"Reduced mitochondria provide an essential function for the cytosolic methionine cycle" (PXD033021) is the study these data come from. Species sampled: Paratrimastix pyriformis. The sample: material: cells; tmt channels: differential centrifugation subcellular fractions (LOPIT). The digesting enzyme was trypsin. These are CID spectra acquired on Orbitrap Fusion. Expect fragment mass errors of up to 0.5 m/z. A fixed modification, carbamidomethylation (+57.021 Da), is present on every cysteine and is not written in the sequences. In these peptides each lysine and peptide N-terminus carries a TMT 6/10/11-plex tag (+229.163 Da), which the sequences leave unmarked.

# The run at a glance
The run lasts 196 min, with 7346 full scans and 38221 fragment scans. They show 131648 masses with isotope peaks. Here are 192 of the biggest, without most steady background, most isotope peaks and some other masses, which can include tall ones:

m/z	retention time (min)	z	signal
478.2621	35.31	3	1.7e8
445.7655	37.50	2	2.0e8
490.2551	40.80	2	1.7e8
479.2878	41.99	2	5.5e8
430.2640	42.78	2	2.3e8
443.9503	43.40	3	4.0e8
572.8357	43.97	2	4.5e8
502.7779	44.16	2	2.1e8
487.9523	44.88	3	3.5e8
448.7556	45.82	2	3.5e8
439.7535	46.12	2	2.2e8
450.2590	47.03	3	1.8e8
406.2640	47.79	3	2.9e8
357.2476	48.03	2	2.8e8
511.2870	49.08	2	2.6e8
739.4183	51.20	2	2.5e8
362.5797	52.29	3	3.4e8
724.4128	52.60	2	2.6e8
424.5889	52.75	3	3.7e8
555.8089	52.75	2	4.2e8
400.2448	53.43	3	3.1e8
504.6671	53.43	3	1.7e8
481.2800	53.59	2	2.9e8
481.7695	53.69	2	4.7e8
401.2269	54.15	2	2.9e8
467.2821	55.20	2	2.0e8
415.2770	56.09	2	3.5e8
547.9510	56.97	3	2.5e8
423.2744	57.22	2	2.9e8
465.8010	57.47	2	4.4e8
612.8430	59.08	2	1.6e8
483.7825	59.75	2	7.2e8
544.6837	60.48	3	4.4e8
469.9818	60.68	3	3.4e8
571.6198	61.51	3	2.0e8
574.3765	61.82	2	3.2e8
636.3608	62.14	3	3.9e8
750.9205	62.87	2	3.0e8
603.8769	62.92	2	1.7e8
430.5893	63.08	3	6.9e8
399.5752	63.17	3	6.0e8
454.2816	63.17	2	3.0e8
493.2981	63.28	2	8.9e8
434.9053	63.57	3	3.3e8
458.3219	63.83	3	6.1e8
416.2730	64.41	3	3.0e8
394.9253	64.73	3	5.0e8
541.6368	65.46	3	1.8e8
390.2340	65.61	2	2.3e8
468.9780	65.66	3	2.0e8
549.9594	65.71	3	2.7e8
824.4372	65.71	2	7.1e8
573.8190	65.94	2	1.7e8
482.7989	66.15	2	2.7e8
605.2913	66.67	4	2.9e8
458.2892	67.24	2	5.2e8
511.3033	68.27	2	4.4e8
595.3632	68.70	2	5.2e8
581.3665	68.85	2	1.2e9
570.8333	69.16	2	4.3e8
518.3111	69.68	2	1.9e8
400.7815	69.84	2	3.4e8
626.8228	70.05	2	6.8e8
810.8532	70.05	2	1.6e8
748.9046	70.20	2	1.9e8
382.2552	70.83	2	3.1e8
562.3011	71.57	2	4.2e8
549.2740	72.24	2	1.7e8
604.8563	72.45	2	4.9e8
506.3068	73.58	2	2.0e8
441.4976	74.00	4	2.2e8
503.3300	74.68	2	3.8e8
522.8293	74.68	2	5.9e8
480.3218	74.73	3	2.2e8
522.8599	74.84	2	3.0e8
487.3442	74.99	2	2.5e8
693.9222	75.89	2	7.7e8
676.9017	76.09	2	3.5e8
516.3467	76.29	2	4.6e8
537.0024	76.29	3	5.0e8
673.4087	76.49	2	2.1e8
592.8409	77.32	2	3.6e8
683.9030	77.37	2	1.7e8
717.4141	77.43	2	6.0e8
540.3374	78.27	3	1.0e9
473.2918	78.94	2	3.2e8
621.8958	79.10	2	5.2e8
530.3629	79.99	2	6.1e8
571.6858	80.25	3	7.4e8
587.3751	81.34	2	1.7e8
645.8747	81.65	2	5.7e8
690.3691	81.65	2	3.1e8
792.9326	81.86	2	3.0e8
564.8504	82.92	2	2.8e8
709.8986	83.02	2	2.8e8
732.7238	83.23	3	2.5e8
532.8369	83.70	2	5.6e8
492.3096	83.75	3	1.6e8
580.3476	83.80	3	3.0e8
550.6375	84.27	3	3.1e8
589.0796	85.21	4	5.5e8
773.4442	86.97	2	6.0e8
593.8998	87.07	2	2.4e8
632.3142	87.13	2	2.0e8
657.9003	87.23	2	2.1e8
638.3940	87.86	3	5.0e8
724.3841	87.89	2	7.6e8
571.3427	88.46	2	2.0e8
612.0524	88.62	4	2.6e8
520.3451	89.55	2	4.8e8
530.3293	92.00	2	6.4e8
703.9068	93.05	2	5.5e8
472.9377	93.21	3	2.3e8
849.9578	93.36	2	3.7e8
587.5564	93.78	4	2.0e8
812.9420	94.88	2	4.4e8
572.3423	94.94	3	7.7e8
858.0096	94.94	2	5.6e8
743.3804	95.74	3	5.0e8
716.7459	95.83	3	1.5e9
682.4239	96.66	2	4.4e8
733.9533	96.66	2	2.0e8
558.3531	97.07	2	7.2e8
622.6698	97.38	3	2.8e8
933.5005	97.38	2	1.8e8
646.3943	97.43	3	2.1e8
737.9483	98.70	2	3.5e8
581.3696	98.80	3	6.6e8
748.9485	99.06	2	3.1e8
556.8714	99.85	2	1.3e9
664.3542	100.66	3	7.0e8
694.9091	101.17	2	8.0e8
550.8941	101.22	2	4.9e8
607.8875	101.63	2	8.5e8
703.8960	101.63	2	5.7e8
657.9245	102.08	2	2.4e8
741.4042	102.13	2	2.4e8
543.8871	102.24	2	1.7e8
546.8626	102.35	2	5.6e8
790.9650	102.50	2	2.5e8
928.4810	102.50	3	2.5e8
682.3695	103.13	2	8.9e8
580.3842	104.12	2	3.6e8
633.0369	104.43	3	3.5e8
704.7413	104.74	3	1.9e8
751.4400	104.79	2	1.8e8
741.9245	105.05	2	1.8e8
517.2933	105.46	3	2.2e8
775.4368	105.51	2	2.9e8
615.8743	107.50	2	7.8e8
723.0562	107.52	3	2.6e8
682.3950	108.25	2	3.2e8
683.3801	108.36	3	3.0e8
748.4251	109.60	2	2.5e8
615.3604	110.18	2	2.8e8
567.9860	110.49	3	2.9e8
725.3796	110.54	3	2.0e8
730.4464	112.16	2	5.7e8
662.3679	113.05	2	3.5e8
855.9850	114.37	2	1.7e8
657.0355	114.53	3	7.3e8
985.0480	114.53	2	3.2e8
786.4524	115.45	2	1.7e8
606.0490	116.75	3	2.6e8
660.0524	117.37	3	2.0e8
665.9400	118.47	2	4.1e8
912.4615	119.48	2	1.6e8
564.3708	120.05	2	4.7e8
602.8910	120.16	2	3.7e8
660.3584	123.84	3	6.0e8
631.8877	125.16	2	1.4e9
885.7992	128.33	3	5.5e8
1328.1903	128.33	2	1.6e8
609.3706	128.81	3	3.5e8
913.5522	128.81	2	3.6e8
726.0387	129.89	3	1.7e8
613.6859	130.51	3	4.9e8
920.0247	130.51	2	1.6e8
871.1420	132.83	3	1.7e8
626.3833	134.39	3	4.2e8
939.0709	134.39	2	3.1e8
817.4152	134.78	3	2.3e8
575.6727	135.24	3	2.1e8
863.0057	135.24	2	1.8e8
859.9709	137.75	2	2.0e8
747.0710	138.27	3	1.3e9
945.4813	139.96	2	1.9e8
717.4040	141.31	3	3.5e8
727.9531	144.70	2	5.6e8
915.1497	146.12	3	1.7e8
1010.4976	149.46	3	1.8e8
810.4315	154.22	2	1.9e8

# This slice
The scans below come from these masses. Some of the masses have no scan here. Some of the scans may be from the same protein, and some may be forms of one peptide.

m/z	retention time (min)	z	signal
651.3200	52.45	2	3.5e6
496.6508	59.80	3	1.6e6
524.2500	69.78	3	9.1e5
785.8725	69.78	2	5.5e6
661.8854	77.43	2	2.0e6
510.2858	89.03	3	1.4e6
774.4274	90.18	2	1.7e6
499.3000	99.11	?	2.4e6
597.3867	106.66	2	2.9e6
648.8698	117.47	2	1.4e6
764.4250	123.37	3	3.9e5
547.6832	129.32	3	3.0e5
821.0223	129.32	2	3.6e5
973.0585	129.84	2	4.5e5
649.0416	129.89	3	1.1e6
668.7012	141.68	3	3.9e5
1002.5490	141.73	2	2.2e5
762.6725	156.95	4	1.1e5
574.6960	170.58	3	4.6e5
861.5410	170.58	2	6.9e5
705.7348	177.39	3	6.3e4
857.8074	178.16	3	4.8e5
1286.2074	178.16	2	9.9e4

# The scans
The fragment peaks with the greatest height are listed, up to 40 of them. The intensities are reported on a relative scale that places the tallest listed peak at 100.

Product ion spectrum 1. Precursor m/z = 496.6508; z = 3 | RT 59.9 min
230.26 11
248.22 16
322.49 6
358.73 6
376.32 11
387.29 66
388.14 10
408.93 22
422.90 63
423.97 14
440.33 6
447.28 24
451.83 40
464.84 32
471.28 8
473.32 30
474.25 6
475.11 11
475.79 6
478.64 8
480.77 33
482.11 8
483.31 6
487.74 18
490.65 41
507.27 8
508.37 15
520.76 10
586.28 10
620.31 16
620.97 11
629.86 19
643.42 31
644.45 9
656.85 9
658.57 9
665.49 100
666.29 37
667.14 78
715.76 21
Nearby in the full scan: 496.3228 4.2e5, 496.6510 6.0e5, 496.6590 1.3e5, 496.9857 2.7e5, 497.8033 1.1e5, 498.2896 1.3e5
Sequences that fit:
1. AKDELPK (confidence 0.60)
From: Uncharacterized protein (PAPYR_1802, A0ABQ8US66), if the peptide is right
Peak identities:
y4^2 358.73
y1 376.32
b3^2 387.29
b4^2 451.83
y2 473.32
y2 isotope 474.25
precursor-H2O^3 490.65
b5^2 508.37
y3 586.28
b2 658.57

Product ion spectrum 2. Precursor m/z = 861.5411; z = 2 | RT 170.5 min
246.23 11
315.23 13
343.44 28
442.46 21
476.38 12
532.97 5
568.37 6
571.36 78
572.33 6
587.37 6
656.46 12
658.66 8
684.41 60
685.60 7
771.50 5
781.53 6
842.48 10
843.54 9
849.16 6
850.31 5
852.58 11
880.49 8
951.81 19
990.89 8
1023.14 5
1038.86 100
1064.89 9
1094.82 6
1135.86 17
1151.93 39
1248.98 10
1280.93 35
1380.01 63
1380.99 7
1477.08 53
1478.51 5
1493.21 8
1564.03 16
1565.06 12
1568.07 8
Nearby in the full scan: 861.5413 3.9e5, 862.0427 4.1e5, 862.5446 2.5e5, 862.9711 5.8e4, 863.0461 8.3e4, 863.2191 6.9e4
Sequences that fit:
1. IVELPVALALLDAR (confidence 0.99)
From: Uncharacterized protein (PAPYR_1802, A0ABQ8US66)
Peak identities:
y2 246.23
b1 343.44
b2 442.46
b3 571.36
b3 isotope 572.33
y5 587.37
y6 658.66
y7 771.50
b5 781.53
y8 842.48
precursor-H2O^2 852.58
b7 951.81
y10 1038.86
b8 1064.89
b9 1135.86
y11 1151.93
b10 1248.98
y12 1280.93
y13 1380.01
y13 isotope 1380.99
b12 1477.08

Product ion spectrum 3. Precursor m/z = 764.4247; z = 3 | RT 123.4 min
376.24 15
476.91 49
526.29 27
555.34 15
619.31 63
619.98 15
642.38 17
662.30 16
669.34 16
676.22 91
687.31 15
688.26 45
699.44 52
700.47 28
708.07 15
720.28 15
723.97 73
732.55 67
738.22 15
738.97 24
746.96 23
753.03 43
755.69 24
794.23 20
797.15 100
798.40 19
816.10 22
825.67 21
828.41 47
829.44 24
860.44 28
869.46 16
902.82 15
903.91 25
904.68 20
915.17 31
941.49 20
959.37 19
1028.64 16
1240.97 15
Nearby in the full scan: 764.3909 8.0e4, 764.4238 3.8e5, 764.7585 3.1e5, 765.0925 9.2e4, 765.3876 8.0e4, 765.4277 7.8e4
Sequences that fit:
1. TQLDQHVADLLEGSPALVR (confidence 0.99)
From: Uncharacterized protein (PAPYR_7665, A0ABQ8UCE4)
Peak identities:
b6^2 476.91
b7^2 526.29
y5 555.34
b9^2 619.31
y6 642.38
b4-H2O 669.34
b10^2 676.22
b4 687.31
y7 699.44
y7 isotope 700.47
b11^2 732.55
y14^2 738.97
b12^2 797.15
b13^2 825.67
y8 828.41
y8 isotope 829.44
y9 941.49

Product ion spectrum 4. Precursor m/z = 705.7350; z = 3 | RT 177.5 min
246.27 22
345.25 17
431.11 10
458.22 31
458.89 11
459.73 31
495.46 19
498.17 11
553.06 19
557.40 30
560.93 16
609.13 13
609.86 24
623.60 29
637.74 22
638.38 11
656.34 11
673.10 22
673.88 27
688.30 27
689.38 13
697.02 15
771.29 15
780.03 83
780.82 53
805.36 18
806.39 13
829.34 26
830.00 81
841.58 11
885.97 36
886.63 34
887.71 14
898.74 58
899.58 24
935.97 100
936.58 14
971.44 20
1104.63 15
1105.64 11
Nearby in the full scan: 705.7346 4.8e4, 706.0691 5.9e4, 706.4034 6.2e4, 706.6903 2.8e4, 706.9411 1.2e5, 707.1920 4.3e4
Sequences that fit:
1. EMALMLADLGANVVLVAR (confidence 0.99)
From: Short chain dehydrogenase (PAPYR_3278, A0ABQ8UN79)
Peak identities:
y2 246.27
y3 345.25
y4 458.22
b6^2 459.73
b7^2 495.46
y5 557.40
b10^2 637.74
y6 or b4-H2O 656.34
b13^2 780.03
b5 805.36
b14^2 829.34
y8 841.58
b15^2 885.97
y9 898.74
y9 isotope 899.58
b16^2 935.97
b7-H2O or b17^2 971.44
b8 1104.63
b8 isotope 1105.64

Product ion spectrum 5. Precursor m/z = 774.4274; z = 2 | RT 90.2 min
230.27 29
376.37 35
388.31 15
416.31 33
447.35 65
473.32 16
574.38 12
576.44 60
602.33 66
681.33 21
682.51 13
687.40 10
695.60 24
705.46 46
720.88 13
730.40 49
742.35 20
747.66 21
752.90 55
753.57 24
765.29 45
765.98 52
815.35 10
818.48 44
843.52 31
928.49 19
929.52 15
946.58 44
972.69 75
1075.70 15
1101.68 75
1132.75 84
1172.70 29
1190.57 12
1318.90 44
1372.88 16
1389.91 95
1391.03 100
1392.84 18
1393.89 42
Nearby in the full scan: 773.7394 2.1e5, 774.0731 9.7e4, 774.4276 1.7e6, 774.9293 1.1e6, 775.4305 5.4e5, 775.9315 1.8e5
Sequences that fit:
1. WGEQLEEAK (confidence 0.99)
From: Uncharacterized protein (PAPYR_1802, A0ABQ8US66)
Peak identities:
y1 376.37
a1 388.31
b1 416.31
y2 447.35
b2 473.32
a3 574.38
y3 576.44
b3 602.33
y4-H2O 687.40
y4 705.46
b4 730.40
precursor-H2O^2 765.29
y5 818.48
b5 843.52
y6 946.58
b6 972.69
y7 1075.70
b7 1101.68
y8 1132.75
b8 1172.70

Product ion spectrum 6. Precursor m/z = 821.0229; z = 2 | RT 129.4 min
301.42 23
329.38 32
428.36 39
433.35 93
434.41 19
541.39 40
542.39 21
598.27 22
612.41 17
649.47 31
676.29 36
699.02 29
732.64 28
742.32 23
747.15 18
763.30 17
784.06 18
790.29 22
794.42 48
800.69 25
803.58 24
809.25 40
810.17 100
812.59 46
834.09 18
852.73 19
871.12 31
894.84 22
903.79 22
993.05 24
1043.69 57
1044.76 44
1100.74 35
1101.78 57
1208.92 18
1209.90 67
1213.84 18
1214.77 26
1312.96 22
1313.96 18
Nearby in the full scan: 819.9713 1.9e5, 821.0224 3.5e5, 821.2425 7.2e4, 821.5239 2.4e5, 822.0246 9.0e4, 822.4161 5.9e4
Sequences that fit:
1. VVLGPLALTDGK (confidence 0.99)
From: Uncharacterized protein (PAPYR_1802, A0ABQ8US66)
Peak identities:
a1 301.42
b1 329.38
b2 428.36
y2 433.35
y2 isotope 434.41
b3 541.39
y4 649.47
y8 1043.69
y8 isotope 1044.76
y9 1100.74
b10 1208.92
y10 1213.84
y11 1312.96
y11 isotope 1313.96

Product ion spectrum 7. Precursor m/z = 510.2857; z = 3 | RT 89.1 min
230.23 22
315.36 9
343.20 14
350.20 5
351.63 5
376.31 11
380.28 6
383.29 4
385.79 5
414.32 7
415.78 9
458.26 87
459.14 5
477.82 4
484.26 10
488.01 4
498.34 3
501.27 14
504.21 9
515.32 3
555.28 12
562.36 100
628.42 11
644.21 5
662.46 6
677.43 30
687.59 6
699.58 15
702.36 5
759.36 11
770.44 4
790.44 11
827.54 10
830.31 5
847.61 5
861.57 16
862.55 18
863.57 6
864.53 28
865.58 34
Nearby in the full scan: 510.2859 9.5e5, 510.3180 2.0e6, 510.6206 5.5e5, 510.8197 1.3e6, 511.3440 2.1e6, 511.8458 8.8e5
Sequences that fit:
1. GLDLAAGFATHAR (confidence 0.99)
From: Uncharacterized protein (PAPYR_1802, A0ABQ8US66)
Peak identities:
y6^2 351.63
y7^2 380.28
y3 383.29
b6^2 385.79
b7^2 414.32
y8^2 415.78
y4 484.26
b8^2 488.01
b3 515.32
y5 555.28
b4 628.42
b5 699.58
y6 702.36
y7 759.36
b6 770.44
b7 827.54
y8 830.31

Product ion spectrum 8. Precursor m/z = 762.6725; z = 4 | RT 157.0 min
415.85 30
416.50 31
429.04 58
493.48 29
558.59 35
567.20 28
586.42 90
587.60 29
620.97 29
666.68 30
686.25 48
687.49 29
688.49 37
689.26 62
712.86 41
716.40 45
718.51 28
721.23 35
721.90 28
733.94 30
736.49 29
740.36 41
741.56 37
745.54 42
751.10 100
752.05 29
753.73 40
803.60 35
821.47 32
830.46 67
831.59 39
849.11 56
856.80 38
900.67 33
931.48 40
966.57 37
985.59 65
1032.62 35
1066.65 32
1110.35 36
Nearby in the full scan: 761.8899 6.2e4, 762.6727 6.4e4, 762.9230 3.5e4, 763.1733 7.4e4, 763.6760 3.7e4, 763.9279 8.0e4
Sequences that fit:
1. VASAQLGEPGTMAYALAAQASPFPLK (confidence 0.90)
From: Uncharacterized protein (PAPYR_1802, A0ABQ8US66)
Peak identities:
y5^2 415.85
b8^2 493.48
y3 586.42
y3 isotope 587.60
b11^2 or y10-H2O^2 620.97
b13^2 or y12^2 721.90
y13^2 or b14^2 803.60
y5 830.46
y5 isotope 831.59
b17^2 931.48
b18^2 966.57
b8 985.59

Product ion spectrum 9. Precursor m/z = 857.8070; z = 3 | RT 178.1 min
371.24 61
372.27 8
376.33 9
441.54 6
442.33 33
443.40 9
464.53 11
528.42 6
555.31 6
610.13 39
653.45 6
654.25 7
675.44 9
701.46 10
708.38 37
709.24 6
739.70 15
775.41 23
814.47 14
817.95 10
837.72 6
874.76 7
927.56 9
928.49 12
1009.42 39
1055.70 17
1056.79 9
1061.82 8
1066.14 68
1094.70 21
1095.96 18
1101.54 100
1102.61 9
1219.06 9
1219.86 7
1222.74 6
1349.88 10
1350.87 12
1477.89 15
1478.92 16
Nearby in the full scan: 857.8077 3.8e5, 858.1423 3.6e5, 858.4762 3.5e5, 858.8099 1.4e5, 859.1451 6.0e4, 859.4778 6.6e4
Sequences that fit:
1. DATLALLQYMQPVDEVLAPVR (confidence 0.99)
From: Uncharacterized protein (PAPYR_1802, A0ABQ8US66)
Peak identities:
y3 371.24
y3 isotope 372.27
y4 442.33
y4 isotope 443.40
b7^2 464.53
b8^2 528.42
y5 555.31
b9^2 610.13
b10^2 675.44
b5 701.46
b11^2 739.70
b13^2 837.72
b16^2 1009.42
b8 1055.70
b8 isotope 1056.79
y10 1094.70
b18^2 1101.54
y11 1222.74
b10 1349.88
b11 1477.89
b11 isotope 1478.92

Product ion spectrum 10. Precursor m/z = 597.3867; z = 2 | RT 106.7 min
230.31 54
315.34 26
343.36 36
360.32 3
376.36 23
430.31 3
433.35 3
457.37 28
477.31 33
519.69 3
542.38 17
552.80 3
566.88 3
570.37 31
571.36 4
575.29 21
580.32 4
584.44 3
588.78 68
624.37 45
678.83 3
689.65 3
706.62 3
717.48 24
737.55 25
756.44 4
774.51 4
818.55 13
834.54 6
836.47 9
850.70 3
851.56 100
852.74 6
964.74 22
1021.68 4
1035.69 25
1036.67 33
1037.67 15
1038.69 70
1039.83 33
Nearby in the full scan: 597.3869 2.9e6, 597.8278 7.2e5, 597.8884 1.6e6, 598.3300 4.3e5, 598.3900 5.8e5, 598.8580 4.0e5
Sequences that fit: no confident match

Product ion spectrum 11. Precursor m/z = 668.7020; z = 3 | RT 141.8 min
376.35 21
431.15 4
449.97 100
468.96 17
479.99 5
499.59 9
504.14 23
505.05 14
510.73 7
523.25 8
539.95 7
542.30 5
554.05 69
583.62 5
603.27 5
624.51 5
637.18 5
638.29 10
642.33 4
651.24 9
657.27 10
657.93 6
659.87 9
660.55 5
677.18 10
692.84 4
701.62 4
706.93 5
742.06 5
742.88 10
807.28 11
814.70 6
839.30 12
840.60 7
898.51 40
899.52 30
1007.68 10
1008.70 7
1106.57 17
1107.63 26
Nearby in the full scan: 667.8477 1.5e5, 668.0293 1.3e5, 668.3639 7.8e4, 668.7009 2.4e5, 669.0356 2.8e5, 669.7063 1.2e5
Sequences that fit:
1. IYFDAPAVPYDFK (confidence 0.95)
From: Uncharacterized protein (PAPYR_1802, A0ABQ8US66)
Peak identities:
y1 376.35
y5^2 449.97
b6^2 468.96
y6^2 499.59
b7^2 504.14
y2 523.25
b8^2 554.05
y8^2 583.62
y3 638.29
b5 839.30
y5 898.51
y5 isotope 899.52
b7 1007.68
b7 isotope 1008.70
b8 1106.57

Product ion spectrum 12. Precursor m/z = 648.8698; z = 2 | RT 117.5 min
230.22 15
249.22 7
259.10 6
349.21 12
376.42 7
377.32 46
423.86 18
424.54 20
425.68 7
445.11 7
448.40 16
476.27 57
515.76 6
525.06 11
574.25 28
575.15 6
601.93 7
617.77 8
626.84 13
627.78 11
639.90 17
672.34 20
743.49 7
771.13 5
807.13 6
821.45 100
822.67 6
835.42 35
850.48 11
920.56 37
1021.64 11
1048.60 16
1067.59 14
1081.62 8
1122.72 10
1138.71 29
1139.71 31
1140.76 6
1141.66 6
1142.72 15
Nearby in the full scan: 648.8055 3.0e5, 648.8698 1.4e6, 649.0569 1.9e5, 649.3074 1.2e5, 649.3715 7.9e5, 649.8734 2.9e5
Sequences that fit:
1. FVPVYWTR (confidence 0.99)
From: Uncharacterized protein (PAPYR_1802, A0ABQ8US66)
Peak identities:
y2-NH3 259.10
a1 349.21
b1 377.32
y3-NH3 445.11
a2 448.40
b2 476.27
precursor-H2O^2 639.90
b4 672.34
y6 821.45
b5 835.42
y7 920.56
b6 1021.64
b7 1122.72

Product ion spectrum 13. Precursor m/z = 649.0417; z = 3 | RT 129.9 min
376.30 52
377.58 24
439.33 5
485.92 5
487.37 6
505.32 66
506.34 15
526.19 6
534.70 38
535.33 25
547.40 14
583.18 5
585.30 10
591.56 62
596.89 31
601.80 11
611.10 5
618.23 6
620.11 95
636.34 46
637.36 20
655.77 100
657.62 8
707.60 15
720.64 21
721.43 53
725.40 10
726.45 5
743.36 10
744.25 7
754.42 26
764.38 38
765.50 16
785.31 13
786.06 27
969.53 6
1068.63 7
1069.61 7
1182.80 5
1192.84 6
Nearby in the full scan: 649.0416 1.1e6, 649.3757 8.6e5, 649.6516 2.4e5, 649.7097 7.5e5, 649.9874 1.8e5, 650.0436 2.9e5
Sequences that fit:
1. ELLASPEVLGAMEK (confidence 0.99)
From: Uncharacterized protein (PAPYR_1802, A0ABQ8US66)
Peak identities:
y1 376.30
y6^2 439.33
y2-H2O 487.37
y2 505.32
y2 isotope 506.34
b8^2 534.70
b3 585.30
b9^2 591.56
y9^2 601.80
y3-H2O 618.23
b10^2 620.11
y3 636.34
y3 isotope 637.36
b11^2 655.77
b12^2 720.64
b5-H2O 725.40
b5-H2O isotope 726.45
b5 743.36
y5 764.38
y5 isotope 765.50
b7 969.53
b8 1068.63

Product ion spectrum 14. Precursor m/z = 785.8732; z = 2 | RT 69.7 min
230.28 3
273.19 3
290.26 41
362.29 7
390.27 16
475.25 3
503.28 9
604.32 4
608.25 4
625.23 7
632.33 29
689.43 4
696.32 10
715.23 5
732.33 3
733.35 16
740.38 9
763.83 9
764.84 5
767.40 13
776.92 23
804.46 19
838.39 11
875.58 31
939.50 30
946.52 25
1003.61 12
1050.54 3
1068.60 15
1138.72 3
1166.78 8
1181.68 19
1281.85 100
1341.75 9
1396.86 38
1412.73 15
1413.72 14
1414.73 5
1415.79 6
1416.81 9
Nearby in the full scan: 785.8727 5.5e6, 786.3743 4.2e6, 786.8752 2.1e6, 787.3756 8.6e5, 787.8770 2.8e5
Sequences that fit:
1. CLETAAAGYDDR (confidence 0.99)
From: Short chain dehydrogenase (PAPYR_3278, A0ABQ8UN79)
Peak identities:
y2-NH3 273.19
y2 290.26
a1 362.29
b1 390.27
a2 475.25
b2 503.28
a3 604.32
y5-NH3 608.25
y5 625.23
b3 632.33
y6 696.32
b4-H2O 715.23
b4 733.35
y7 767.40
precursor-H2O^2 776.92
b5 804.46
y8 838.39
b6 875.58
y9 939.50
b7 946.52
b8 1003.61
y10-H2O 1050.54
y10 1068.60
a9 1138.72
b9 1166.78
y11 1181.68
b10 1281.85
b11 1396.86

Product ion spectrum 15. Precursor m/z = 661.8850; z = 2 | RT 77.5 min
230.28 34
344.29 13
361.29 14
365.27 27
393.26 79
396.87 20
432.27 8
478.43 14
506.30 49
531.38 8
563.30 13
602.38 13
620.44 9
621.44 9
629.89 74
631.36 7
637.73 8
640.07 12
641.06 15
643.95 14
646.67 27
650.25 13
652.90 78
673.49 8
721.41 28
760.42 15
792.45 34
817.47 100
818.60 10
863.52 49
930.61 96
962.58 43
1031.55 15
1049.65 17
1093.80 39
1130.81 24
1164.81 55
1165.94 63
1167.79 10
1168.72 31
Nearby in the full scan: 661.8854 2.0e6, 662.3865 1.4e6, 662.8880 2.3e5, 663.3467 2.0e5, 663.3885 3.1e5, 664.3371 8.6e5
Sequences that fit:
1. YIGSAAAVSVR (confidence 0.99)
From: Uncharacterized protein (PAPYR_1802, A0ABQ8US66)
Peak identities:
y3-NH3 344.29
y3 361.29
a1 365.27
b1 393.26
b7^2 432.27
a2 478.43
b2 506.30
y5 531.38
b3 563.30
y6 602.38
b4 650.25
precursor-H2O^2 652.90
y7 673.49
b5 721.41
y8 760.42
b6 792.45
y9 817.47
y9 isotope 818.60
b7 863.52
y10 930.61
b8 962.58
b9-H2O 1031.55
b9 1049.65

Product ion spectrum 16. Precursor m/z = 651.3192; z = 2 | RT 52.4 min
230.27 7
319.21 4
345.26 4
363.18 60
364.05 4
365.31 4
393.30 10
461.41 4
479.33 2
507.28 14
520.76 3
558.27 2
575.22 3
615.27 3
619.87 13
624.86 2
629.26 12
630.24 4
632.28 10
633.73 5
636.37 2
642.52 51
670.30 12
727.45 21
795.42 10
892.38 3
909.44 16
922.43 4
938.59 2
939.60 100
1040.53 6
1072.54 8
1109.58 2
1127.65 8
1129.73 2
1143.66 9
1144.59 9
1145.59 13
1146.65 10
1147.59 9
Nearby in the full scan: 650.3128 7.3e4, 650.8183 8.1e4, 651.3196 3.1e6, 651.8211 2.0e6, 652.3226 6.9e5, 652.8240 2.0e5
Sequences that fit:
1. YNYGPDTSR (confidence 0.99)
From: 3'(2'),5'-bisphosphate nucleotidase (PAPYR_5503, A0ABQ8UJY9)
Peak identities:
y3-H2O 345.26
y3 363.18
y3 isotope 364.05
a1 365.31
b1 393.30
a2 479.33
b2 507.28
y5-NH3 558.27
y5 575.22
y6-NH3 615.27
y6 632.28
precursor-H2O^2 642.52
b3 670.30
b4 727.45
y7 795.42
y8-NH3 892.38
y8 909.44
b6-NH3 922.43
b6 939.60
b7 1040.53
b8-H2O 1109.58
b8 1127.65

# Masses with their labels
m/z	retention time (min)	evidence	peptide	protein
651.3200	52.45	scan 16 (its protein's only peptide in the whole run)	YNYGPDTSR	3'(2'),5'-bisphosphate nucleotidase (A0ABQ8UJY9) (rests on one peptide)
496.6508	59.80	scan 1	AKDELPK (uncertain)	Uncharacterized protein (A0ABQ8US66), if the peptide is right
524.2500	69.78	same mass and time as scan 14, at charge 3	CLETAAAGYDDR	Short chain dehydrogenase (A0ABQ8UN79)
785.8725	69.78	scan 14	CLETAAAGYDDR	Short chain dehydrogenase (A0ABQ8UN79)
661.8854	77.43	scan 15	YIGSAAAVSVR	Uncharacterized protein (A0ABQ8US66)
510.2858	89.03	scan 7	GLDLAAGFATHAR	Uncharacterized protein (A0ABQ8US66)
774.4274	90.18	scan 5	WGEQLEEAK	Uncharacterized protein (A0ABQ8US66)
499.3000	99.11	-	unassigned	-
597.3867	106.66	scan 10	unassigned	-
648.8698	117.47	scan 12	FVPVYWTR	Uncharacterized protein (A0ABQ8US66)
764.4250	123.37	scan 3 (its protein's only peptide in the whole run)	TQLDQHVADLLEGSPALVR	Uncharacterized protein (A0ABQ8UCE4) (rests on one peptide)
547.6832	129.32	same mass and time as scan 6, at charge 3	VVLGPLALTDGK	Uncharacterized protein (A0ABQ8US66)
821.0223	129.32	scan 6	VVLGPLALTDGK	Uncharacterized protein (A0ABQ8US66)
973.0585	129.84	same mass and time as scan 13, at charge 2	ELLASPEVLGAMEK	Uncharacterized protein (A0ABQ8US66)
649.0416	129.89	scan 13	ELLASPEVLGAMEK	Uncharacterized protein (A0ABQ8US66)
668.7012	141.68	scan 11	IYFDAPAVPYDFK	Uncharacterized protein (A0ABQ8US66)
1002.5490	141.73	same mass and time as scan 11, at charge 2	IYFDAPAVPYDFK	Uncharacterized protein (A0ABQ8US66)
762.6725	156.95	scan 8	VASAQLGEPGTMAYALAAQASPFPLK	Uncharacterized protein (A0ABQ8US66)
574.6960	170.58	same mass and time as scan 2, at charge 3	IVELPVALALLDAR	Uncharacterized protein (A0ABQ8US66)
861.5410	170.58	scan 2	IVELPVALALLDAR	Uncharacterized protein (A0ABQ8US66)
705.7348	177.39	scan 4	EMALMLADLGANVVLVAR	Short chain dehydrogenase (A0ABQ8UN79)
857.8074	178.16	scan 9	DATLALLQYMQPVDEVLAPVR	Uncharacterized protein (A0ABQ8US66)
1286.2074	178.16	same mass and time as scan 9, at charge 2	DATLALLQYMQPVDEVLAPVR	Uncharacterized protein (A0ABQ8US66)

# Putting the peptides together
- Scans 2, 5, 6, 7, 8, 9, 11, 12, 13 and 15: 10 peptides of Uncharacterized protein (PAPYR_1802, A0ABQ8US66). These scans cover residues 4981-4993, 5182-5195, 5643-5663, 6293-6305, 7383-7390, 7597-7605, 8241-8254, 8861-8871, 9559-9584 and 9703-9714 of its 9875 residues. Scan 1 may belong here too.
- Scans 4 and 14: 2 peptides of Short chain dehydrogenase (PAPYR_3278, A0ABQ8UN79). These scans cover residues 57-74 and 257-268 of its 317 residues.